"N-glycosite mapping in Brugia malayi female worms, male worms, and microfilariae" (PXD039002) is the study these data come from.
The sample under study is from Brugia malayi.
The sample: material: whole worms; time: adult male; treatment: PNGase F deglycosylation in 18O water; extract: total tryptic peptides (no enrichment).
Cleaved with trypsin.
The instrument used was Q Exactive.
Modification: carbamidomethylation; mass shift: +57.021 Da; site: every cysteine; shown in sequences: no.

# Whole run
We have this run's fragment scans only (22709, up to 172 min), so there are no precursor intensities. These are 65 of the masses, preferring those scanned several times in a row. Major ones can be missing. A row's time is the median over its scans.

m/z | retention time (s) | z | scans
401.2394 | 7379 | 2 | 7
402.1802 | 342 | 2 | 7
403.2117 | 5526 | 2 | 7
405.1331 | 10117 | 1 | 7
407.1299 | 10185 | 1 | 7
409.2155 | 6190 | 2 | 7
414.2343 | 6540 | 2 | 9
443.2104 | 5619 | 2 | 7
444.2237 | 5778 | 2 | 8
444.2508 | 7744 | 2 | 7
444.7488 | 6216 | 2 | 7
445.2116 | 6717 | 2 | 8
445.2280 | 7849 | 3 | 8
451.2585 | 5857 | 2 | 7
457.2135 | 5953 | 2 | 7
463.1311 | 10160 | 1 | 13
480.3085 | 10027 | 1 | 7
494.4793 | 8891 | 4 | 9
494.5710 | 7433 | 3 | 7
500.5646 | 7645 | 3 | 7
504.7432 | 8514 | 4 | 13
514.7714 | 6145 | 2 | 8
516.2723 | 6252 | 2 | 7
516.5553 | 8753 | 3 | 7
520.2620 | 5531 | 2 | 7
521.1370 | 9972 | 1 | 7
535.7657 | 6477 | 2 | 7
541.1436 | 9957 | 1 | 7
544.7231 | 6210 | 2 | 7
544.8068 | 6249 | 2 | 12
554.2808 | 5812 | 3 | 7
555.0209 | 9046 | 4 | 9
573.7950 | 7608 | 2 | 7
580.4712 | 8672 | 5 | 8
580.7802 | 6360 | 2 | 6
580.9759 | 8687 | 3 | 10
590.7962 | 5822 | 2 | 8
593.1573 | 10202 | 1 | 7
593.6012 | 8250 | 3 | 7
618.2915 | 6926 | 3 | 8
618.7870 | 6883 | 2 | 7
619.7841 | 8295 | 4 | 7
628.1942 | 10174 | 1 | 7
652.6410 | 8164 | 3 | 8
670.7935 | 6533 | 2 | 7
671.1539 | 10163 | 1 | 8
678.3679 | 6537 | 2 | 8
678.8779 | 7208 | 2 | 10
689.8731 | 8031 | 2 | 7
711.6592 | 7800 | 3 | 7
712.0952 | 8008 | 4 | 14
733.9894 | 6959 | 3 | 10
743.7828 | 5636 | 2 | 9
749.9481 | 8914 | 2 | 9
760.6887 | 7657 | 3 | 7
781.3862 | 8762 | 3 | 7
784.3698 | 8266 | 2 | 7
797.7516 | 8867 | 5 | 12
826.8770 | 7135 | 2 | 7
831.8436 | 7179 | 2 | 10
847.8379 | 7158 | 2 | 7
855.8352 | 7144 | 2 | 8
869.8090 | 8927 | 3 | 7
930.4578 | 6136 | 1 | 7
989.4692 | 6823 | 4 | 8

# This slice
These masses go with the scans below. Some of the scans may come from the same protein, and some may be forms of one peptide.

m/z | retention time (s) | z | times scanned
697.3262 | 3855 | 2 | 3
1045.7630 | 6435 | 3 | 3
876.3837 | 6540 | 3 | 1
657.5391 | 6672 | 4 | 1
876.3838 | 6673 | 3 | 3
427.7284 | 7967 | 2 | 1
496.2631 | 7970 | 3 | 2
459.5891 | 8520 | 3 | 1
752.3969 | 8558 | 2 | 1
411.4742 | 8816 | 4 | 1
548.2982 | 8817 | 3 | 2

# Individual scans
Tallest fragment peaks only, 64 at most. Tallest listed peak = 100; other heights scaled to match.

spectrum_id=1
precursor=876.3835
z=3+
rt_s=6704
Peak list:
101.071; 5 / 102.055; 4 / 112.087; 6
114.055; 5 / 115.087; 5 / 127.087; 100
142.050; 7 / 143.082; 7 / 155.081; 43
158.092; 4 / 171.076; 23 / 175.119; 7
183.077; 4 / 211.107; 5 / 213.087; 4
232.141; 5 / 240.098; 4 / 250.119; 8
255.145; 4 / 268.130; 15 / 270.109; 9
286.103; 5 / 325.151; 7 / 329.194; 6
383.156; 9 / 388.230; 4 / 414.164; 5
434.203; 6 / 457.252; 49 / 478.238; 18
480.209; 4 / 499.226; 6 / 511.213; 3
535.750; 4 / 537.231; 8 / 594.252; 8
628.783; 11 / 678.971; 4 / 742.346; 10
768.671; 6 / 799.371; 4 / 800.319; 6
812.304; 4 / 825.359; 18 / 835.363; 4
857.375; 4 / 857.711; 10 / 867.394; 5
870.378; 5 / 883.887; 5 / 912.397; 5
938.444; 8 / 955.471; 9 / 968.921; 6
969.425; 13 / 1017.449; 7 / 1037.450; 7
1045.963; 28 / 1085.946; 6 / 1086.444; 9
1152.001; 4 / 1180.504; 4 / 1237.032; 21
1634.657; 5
Putative peptide: GPP(ox)GPDGPP(ox)GPP(ox)GQDGEDGRP(ox)GDQGPR
Est. probability: 75%
Source protein: Bm2786, isoform a (bma-col-14, A0A0J9XPS3), if the peptide is right
Explained peaks:
* 127.087 = a2
* 457.252 = y4
* 155.081 = b2
* 1045.963 = y21 2+
* 171.076 = internal P(ox)G
* 1237.032 = y25 2+
* 478.238 = y9 2+
* 268.130 = b3
* 969.425 = y19 2+ iso1
* 628.783 = y12 2+
* 742.346 = y7
* 857.711 = y26 3+ iso1
* 383.156 = internal P(ox)GPD
* 270.109 = internal GPD
* 955.471 = y9
* 1086.444 = b23 2+ iso1
* 537.231 = b6
* 594.252 = b7
* 938.444 = y9-NH3
* 250.119 = b3-H2O
* 143.082 = internal P(ox)G-CO
* 1017.449 = y20 2+
* 325.151 = b4
* 1037.450 = y21-NH3 2+
* 175.119 = y1
* 112.087 = immonium R-NH3
* 968.921 = y19 2+
* 329.194 = y3
* 1085.946 = b23 2+
* 912.397 = y18 2+
* 414.164 = internal P(ox)GQD
* 286.103 = internal P(ox)GD
* 101.071 = immonium Q
* 870.378 = prec-H2O 3+
* 883.887 = y17 2+
* 211.107 = internal PP(ox)
* 102.055 = immonium E
* 255.145 = y2-NH3
* 835.363 = y16 2+
* 480.209 = internal PP(ox)GPD
* 535.750 = y10 2+
* 1152.001 = y23 2+
* 158.092 = y1-NH3
* 1180.504 = y24 2+
* 857.375 = y26 3+
* 213.087 = internal PD
* 511.213 = internal PP(ox)GQD

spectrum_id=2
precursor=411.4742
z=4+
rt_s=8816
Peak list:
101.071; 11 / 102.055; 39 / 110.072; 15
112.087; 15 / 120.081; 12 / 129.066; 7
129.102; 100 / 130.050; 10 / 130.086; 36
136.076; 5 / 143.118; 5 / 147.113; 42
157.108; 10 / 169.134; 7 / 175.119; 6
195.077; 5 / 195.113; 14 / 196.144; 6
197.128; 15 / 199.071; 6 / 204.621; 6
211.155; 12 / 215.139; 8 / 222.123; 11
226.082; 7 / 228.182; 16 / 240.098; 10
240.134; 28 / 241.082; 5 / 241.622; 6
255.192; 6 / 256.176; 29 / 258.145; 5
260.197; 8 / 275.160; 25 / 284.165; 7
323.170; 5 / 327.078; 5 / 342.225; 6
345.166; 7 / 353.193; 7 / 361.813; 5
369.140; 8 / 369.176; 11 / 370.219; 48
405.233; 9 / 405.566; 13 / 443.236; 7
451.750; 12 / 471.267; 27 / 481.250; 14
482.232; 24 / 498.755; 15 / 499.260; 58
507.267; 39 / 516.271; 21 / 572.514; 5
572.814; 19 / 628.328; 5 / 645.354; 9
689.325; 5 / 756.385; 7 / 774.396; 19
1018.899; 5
Putative peptide: RVNELEKEEQQLK
Est. probability: 99%
Source protein: ATPase inhibitor, mitochondrial (bma-mai-2, A0A0H5S4E0)
Explained peaks:
* 129.102 = y1-H2O
* 499.260 = b4
* 370.219 = b3
* 147.113 = y1
* 507.267 = y8-H2O 2+
* 102.055 = immonium E
* 130.086 = y1-NH3
* 256.176 = b2
* 240.134 = internal EK-H2O
* 471.267 = a4
* 482.232 = b4-NH3
* 516.271 = y8 2+
* 774.396 = y6
* 572.814 = y9 2+
* 228.182 = a2
* 112.087 = immonium R-NH3
* 481.250 = b4-H2O
* 120.081 = b2-NH3 2+
* 451.750 = y7 2+
* 101.071 = immonium Q
* 645.354 = y5
* 260.197 = y2
* 756.385 = y6-H2O
* 353.193 = b3-NH3
* 443.236 = y7-NH3 2+
* 342.225 = a3
* 241.622 = b4-NH3 2+
* 258.145 = internal EK

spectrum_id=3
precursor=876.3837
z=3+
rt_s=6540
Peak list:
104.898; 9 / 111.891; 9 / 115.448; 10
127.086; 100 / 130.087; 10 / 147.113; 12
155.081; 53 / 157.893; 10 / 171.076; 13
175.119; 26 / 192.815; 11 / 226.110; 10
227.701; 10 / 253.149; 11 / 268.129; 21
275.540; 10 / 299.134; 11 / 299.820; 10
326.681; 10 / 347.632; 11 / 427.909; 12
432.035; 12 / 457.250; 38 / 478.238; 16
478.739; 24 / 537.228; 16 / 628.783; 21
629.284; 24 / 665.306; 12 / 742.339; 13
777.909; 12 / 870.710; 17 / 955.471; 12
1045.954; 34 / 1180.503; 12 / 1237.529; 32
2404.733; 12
Putative peptide: GPP(ox)GPDGPP(ox)GPP(ox)GQDGEDGRP(ox)GDQGPR
Est. probability: 30%
Source protein: Bm2786, isoform a (bma-col-14, A0A0J9XPS3), if the peptide is right
Explained peaks:
* 127.086 = a2
* 155.081 = b2
* 457.250 = y4
* 1045.954 = y21 2+
* 175.119 = y1
* 629.284 = y12 2+ iso1
* 628.783 = y12 2+
* 268.129 = b3
* 870.710 = prec-NH3 3+
* 478.238 = y9 2+
* 537.228 = b6
* 742.339 = y7
* 171.076 = internal P(ox)G
* 1180.503 = y24 2+
* 955.471 = y9
* 299.134 = internal P(ox)GQ

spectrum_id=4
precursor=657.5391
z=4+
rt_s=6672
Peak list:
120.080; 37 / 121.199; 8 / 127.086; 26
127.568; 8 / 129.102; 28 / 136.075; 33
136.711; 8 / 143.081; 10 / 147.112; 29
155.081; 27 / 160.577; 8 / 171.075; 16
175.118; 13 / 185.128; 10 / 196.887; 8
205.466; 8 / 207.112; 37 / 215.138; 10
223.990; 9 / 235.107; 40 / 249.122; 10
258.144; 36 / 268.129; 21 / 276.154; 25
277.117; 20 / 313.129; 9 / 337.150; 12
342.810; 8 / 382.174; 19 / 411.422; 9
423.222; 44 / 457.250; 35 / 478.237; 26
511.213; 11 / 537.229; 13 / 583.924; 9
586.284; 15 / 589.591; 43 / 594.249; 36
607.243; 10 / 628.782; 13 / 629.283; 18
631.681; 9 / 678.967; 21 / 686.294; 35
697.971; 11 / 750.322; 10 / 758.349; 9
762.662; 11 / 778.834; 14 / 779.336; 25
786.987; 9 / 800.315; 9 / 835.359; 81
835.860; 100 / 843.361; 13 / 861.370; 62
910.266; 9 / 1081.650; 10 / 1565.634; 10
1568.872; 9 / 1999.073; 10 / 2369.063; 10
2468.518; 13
Putative peptide: GPP(ox)GPDGPP(ox)GPP(ox)GQDGEDGRP(ox)GDQGPR
Est. probability: 35%
Source protein: Bm2786, isoform a (bma-col-14, A0A0J9XPS3), if the peptide is right
Explained peaks:
* 835.860 = y16 2+ iso1
* 835.359 = y16 2+
* 861.370 = b10
* 589.591 = y17 3+
* 594.249 = b7
* 457.250 = y4
* 686.294 = y13 2+
* 155.081 = b2
* 127.086 = a2
* 478.237 = y9 2+
* 779.336 = y15 2+ iso1
* 268.129 = b3
* 629.283 = y12 2+ iso1
* 778.834 = y15 2+
* 628.782 = y12 2+
* 537.229 = b6
* 175.118 = y1
* 843.361 = b10-H2O
* 511.213 = internal PP(ox)GQD
* 750.322 = y14 2+

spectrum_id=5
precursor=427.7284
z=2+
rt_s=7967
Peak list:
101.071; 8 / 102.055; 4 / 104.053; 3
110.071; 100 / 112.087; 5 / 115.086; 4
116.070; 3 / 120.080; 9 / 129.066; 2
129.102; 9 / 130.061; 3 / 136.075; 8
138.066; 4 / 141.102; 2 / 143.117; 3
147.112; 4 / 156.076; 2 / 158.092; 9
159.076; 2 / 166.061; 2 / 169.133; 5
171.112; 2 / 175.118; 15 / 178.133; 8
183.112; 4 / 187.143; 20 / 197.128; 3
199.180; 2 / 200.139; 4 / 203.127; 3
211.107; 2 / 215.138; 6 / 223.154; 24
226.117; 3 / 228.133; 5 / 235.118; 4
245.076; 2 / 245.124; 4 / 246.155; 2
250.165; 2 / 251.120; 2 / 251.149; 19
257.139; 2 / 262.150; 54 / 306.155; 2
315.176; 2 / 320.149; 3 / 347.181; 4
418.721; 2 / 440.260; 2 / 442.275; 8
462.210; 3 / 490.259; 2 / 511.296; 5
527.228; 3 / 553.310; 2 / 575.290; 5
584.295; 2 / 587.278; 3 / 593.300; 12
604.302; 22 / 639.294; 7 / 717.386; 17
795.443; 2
Putative peptide: HLNLDSR
Est. probability: 99%
Source protein: 2-oxoglutarate dehydrogenase, mitochondrial (bma-ogdh-1, A0A0H5S5J7)
Explained peaks:
* 110.071 = immonium H
* 262.150 = y2
* 223.154 = a2
* 604.302 = y5
* 251.149 = b2
* 717.386 = y6
* 175.118 = y1
* 593.300 = b5
* 158.092 = y1-NH3
* 228.133 = internal LN
* 575.290 = b5-H2O
* 112.087 = immonium R-NH3
* 245.124 = y2-NH3
* 200.139 = internal LN-CO
* 347.181 = b3-H2O
* 587.278 = y5-NH3
* 490.259 = y4
* 418.721 = prec-H2O 2+

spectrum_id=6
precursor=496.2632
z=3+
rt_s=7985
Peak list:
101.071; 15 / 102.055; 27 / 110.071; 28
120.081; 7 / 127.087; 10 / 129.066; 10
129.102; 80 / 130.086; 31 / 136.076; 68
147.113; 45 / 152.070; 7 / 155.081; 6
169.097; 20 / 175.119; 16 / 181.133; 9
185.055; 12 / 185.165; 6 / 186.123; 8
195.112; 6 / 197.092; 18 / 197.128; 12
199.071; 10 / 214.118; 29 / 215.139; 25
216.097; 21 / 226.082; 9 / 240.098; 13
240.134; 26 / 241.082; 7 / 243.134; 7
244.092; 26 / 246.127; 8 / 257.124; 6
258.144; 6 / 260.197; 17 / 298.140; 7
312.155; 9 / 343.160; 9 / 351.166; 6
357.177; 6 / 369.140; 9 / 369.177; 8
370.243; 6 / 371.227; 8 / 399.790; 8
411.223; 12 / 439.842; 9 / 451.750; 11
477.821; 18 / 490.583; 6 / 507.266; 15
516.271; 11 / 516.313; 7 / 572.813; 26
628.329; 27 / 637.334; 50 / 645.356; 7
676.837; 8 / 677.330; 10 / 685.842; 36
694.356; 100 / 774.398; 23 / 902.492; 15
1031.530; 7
Relative to scan 2, this peptide measures about 156.10 Da lighter. Recurring here: that scan's y1, y2, y5, y6, y7 2+, y8 2+ and y9 2+. Moved by the same mass: that scan's b3 to 214.118 (b2 here), b4 to 343.160 (b3 here).
Putative peptide: VNELEKEEQQLK
Est. probability: 99%
Source protein: ATPase inhibitor, mitochondrial (bma-mai-2, A0A0H5S4E0)
Explained peaks:
* 694.356 = y11 2+
* 129.102 = y1-H2O
* 637.334 = y10 2+
* 147.113 = y1
* 685.842 = y11-NH3 2+
* 130.086 = y1-NH3
* 214.118 = b2
* 628.329 = y5-NH3
* 102.055 = immonium E
* 572.813 = y9 2+
* 240.134 = internal EK-H2O
* 244.092 = internal NE
* 215.139 = internal EL-CO
* 774.398 = y6
* 216.097 = internal NE-CO
* 197.092 = b2-NH3
* 260.197 = y2
* 507.266 = y8-H2O 2+
* 902.492 = y7
* 101.071 = immonium Q
* 451.750 = y7 2+
* 516.271 = y8 2+
* 343.160 = b3
* 226.082 = internal NE-H2O
* 371.227 = y3-NH3
* 186.123 = a2
* 645.356 = y5
* 243.134 = internal EL
* 1031.530 = y8
* 516.313 = y4
* 490.583 = prec-NH3 3+
* 357.177 = internal NEL
* 370.243 = y3-H2O
* 257.124 = internal QQ
* 258.144 = internal EK

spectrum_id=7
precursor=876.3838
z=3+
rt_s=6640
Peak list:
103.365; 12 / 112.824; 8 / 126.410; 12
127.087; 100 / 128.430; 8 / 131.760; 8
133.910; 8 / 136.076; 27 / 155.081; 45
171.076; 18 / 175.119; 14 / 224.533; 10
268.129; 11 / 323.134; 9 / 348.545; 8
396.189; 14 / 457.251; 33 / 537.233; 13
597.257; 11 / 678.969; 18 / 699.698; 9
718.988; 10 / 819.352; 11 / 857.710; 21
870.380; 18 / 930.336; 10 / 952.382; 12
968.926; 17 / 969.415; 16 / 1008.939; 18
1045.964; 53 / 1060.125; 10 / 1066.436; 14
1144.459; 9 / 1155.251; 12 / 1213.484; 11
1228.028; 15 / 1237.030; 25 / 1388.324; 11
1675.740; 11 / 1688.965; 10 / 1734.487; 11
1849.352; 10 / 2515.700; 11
Putative peptide: GPP(ox)GPDGPP(ox)GPP(ox)GQDGEDGRP(ox)GDQGPR
Est. probability: 30%
Source protein: Bm2786, isoform a (bma-col-14, A0A0J9XPS3), if the peptide is right
Explained peaks:
* 127.087 = a2
* 1045.964 = y21 2+
* 155.081 = b2
* 457.251 = y4
* 1237.030 = y25 2+
* 171.076 = internal P(ox)G
* 1008.939 = y20-NH3 2+
* 870.380 = prec-H2O 3+
* 968.926 = y19 2+
* 1228.028 = y25-H2O 2+
* 175.119 = y1
* 396.189 = internal PP(ox)GQ
* 537.233 = b6
* 268.129 = b3

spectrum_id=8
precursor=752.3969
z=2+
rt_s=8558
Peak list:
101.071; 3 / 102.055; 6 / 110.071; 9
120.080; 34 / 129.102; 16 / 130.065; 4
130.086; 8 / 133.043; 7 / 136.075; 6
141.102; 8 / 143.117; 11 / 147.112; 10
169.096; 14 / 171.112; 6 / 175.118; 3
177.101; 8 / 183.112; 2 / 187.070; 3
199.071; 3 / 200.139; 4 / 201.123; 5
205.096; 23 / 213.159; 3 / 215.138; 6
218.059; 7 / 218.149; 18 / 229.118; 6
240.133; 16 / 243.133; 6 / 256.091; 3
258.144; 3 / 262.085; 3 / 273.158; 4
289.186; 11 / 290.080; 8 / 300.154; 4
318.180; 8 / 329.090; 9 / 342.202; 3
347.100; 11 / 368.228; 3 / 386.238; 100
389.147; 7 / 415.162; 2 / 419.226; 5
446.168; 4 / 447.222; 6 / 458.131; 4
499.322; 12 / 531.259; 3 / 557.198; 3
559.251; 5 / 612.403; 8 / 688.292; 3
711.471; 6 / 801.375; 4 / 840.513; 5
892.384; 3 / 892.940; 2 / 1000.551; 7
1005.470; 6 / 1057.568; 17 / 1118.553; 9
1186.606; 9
Putative peptide: FGLEGCEVLIPAAK
Est. probability: 99%
Source protein: 2-oxoglutarate dehydrogenase, mitochondrial (bma-ogdh-1, A0A0H5S5J7)
Explained peaks:
* 386.238 = y4
* 120.080 = immonium F
* 205.096 = b2
* 218.149 = y2
* 1057.568 = y10
* 129.102 = y1-H2O
* 240.133 = internal PAA
* 169.096 = internal PA
* 499.322 = y5
* 289.186 = y3
* 347.100 = internal EGC
* 143.117 = internal GL-CO
* 147.112 = y1
* 329.090 = internal EGC-H2O
* 1186.606 = y11
* 1118.553 = b10
* 141.102 = internal PA-CO
* 318.180 = b3
* 130.086 = y1-NH3
* 177.101 = a2
* 290.080 = internal CE
* 612.403 = y6
* 218.059 = internal GC
* 1000.551 = y9
* 133.043 = immonium C(cam)
* 389.147 = internal CEV
* 243.133 = internal LE
* 447.222 = b4
* 171.112 = internal GL
* 1005.470 = b9
* 229.118 = internal EV
* 102.055 = immonium E
* 711.471 = y7
* 215.138 = internal LE-CO
* 201.123 = y2-NH3
* 840.513 = y8
* 419.226 = a4
* 300.154 = internal GLE
* 446.168 = internal GCEV
* 200.139 = y2-H2O
* 262.085 = internal CE-CO
* 892.384 = b8
* 213.159 = internal VL
* 187.070 = internal EG
* 368.228 = y4-H2O
* 342.202 = internal EVL

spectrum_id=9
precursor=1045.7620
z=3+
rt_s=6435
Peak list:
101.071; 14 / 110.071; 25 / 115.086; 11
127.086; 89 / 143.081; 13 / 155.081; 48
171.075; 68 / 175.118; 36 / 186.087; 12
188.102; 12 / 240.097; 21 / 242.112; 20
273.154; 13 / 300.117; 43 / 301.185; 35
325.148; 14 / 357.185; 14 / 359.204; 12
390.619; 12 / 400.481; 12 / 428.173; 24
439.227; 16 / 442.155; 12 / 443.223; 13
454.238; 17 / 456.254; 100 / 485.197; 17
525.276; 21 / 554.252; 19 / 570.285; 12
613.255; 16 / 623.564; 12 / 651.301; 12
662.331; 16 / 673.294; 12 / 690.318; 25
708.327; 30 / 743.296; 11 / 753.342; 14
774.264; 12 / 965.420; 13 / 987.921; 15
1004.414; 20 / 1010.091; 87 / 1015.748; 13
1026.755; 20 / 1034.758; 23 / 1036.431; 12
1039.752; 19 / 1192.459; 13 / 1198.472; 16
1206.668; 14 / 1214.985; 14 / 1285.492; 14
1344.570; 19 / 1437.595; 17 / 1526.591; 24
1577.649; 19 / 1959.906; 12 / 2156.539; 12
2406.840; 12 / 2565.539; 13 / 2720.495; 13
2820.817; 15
Putative peptide: unassigned

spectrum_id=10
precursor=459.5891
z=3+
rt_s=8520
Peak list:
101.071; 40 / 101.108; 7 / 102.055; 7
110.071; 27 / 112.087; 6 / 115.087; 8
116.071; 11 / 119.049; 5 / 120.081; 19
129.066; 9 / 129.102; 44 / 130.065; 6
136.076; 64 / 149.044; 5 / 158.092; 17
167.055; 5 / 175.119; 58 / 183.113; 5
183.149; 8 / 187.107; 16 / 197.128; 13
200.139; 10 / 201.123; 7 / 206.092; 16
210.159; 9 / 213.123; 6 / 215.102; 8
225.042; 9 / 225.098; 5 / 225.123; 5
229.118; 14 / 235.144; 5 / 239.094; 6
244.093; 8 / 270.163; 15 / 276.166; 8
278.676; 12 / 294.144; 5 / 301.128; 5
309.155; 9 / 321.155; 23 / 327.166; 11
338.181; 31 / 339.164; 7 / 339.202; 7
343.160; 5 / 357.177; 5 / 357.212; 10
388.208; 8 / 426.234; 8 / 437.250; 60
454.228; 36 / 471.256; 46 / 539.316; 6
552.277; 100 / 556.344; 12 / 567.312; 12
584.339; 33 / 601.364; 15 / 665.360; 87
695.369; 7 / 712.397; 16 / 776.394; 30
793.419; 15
Putative peptide: KVENIQLDVYR
Est. probability: 99%
Source protein: BMA-DNJ-7, isoform a (Bma-dnj-7, A0A0I9N506)
Explained peaks:
* 552.277 = y4
* 665.360 = y5
* 136.076 = immonium Y
* 437.250 = y3
* 175.119 = y1
* 471.256 = b4
* 101.071 = immonium Q
* 454.228 = b4-NH3
* 584.339 = b5
* 338.181 = y2
* 776.394 = y6-NH3
* 321.155 = y2-NH3
* 158.092 = y1-NH3
* 712.397 = b6
* 187.107 = internal DV-CO
* 793.419 = y6
* 229.118 = internal VE
* 556.344 = a5
* 567.312 = b5-NH3
* 357.212 = b3
* 210.159 = b2-H2O
* 244.093 = internal EN
* 388.208 = y6-H2O 2+
* 215.102 = internal DV
* 102.055 = immonium E
* 339.202 = b3-H2O
* 201.123 = internal VE-CO
* 339.164 = internal ENI-H2O
* 695.369 = b6-NH3
* 101.108 = a1
* 112.087 = immonium R-NH3
* 343.160 = internal VEN
* 357.177 = internal ENI

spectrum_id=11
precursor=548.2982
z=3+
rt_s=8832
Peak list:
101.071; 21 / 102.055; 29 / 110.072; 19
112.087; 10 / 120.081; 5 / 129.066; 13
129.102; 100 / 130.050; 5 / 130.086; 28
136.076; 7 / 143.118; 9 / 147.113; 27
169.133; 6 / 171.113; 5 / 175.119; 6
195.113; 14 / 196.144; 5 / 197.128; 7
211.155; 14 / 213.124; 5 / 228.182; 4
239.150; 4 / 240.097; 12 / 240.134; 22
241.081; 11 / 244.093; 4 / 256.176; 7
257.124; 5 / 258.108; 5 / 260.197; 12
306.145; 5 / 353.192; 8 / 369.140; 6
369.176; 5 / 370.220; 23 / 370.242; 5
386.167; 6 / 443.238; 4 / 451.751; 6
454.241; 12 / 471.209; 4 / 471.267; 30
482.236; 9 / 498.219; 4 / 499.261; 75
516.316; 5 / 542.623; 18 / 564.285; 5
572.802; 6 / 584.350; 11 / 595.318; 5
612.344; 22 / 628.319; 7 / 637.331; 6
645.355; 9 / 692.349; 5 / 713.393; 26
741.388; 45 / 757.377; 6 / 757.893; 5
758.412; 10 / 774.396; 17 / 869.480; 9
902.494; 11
The same neutral mass as scan 2, at another charge and at about the same time. Recurring here: that scan's b2, b3, b4, y1, y2, y5, y6 and y7 2+.
Putative peptide: RVNELEKEEQQLK
Est. probability: 99%
Source protein: ATPase inhibitor, mitochondrial (bma-mai-2, A0A0H5S4E0)
Explained peaks:
* 129.102 = y1-H2O
* 499.261 = b4
* 741.388 = b6
* 471.267 = a4
* 102.055 = immonium E
* 130.086 = y1-NH3
* 147.113 = y1
* 713.393 = a6
* 370.220 = b3
* 612.344 = b5
* 101.071 = immonium Q
* 542.623 = prec-NH3 3+
* 774.396 = y6
* 260.197 = y2
* 240.097 = internal EQ-H2O
* 584.350 = a5
* 902.494 = y7
* 112.087 = immonium R-NH3
* 482.236 = b4-NH3
* 869.480 = b7
* 645.355 = y5
* 353.192 = b3-NH3
* 628.319 = b10 2+
* 256.176 = b2
* 757.377 = y6-NH3
* 451.751 = y7 2+
* 386.167 = internal EQQ
* 637.331 = y10 2+
* 120.081 = b2-NH3 2+
* 516.316 = y4
* 595.318 = b5-NH3
* 692.349 = b11 2+
* 257.124 = internal QQ
* 258.108 = internal EQ
* 564.285 = b9 2+
* 370.242 = y3-H2O
* 239.150 = b2-NH3
* 228.182 = a2
* 443.238 = y7-NH3 2+
* 244.093 = internal NE

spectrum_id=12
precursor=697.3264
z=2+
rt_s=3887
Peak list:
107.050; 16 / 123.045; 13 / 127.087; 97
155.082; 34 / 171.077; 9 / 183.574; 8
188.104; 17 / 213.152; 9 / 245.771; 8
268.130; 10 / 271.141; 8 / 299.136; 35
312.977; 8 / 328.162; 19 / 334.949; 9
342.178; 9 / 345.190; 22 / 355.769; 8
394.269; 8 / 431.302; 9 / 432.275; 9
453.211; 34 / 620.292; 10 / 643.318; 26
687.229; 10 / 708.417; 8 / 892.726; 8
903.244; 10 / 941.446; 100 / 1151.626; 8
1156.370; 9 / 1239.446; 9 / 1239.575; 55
Putative peptide: GPP(ox)GQP(ox)GQP(ox)GQP(ox)GR
Est. probability: 40%
Source protein: Bm2786, isoform a (bma-col-14, A0A0J9XPS3), if the peptide is right
Explained peaks:
* 941.446 = y9
* 127.087 = a2
* 1239.575 = y12
* 299.136 = internal P(ox)GQ
* 453.211 = b5
* 155.082 = b2
* 643.318 = y6
* 345.190 = y3
* 328.162 = y3-NH3
* 268.130 = b3
* 620.292 = y12 2+
* 171.077 = internal P(ox)G

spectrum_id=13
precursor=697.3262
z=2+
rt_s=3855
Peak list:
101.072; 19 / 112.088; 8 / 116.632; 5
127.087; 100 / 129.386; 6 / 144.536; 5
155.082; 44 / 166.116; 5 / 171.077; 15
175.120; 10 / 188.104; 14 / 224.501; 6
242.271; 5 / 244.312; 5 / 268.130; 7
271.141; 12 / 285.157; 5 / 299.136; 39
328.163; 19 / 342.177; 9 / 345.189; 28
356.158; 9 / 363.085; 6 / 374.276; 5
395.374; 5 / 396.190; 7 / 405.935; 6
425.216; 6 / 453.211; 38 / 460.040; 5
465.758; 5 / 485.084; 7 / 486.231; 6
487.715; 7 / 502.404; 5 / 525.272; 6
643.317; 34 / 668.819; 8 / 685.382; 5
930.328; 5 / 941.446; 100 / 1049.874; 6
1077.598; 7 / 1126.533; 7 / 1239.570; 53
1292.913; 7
Putative peptide: GPP(ox)GQP(ox)GQP(ox)GQP(ox)GR
Est. probability: 75%
Source protein: Bm2786, isoform a (bma-col-14, A0A0J9XPS3), if the peptide is right
Explained peaks:
* 941.446 = y9
* 127.087 = a2
* 1239.570 = y12
* 155.082 = b2
* 299.136 = internal P(ox)GQ
* 453.211 = b5
* 643.317 = y6
* 345.189 = y3
* 101.072 = immonium Q
* 328.163 = y3-NH3
* 171.077 = internal P(ox)G
* 175.120 = y1
* 356.158 = internal GQP(ox)G
* 112.088 = immonium R-NH3
* 668.819 = y13 2+
* 1126.533 = y11
* 268.130 = b3
* 396.190 = internal PP(ox)GQ
* 425.216 = a5

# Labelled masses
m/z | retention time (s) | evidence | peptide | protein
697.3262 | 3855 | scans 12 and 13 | GPP(ox)GQP(ox)GQP(ox)GQP(ox)GR (uncertain) | bma-col-14, if the peptide is right
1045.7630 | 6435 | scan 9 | unassigned | -
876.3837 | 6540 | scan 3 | GPP(ox)GPDGPP(ox)GPP(ox)GQDGEDGRP(ox)GDQGPR (only a guess) | bma-col-14, if the peptide is right
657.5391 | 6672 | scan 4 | GPP(ox)GPDGPP(ox)GPP(ox)GQDGEDGRP(ox)GDQGPR (only a guess) | bma-col-14, if the peptide is right
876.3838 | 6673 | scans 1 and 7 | GPP(ox)GPDGPP(ox)GPP(ox)GQDGEDGRP(ox)GDQGPR (uncertain) | bma-col-14, if the peptide is right
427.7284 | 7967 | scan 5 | HLNLDSR | bma-ogdh-1
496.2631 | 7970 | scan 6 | VNELEKEEQQLK | bma-mai-2
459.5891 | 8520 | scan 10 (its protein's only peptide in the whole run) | KVENIQLDVYR | Bma-dnj-7 (rests on one peptide)
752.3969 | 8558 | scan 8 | FGLEGCEVLIPAAK | bma-ogdh-1
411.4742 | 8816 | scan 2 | RVNELEKEEQQLK | bma-mai-2
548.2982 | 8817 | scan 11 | RVNELEKEEQQLK | bma-mai-2

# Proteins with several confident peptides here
- Scans 2, 6 and 11: 2 peptides of ATPase inhibitor, mitochondrial (bma-mai-2, A0A0H5S4E0). These scans cover residues 106-118 of its 120 residues.
- Scans 5 and 8: 2 peptides of 2-oxoglutarate dehydrogenase, mitochondrial (bma-ogdh-1, A0A0H5S5J7). These scans cover residues 282-295 and 919-925 of its 1029 residues.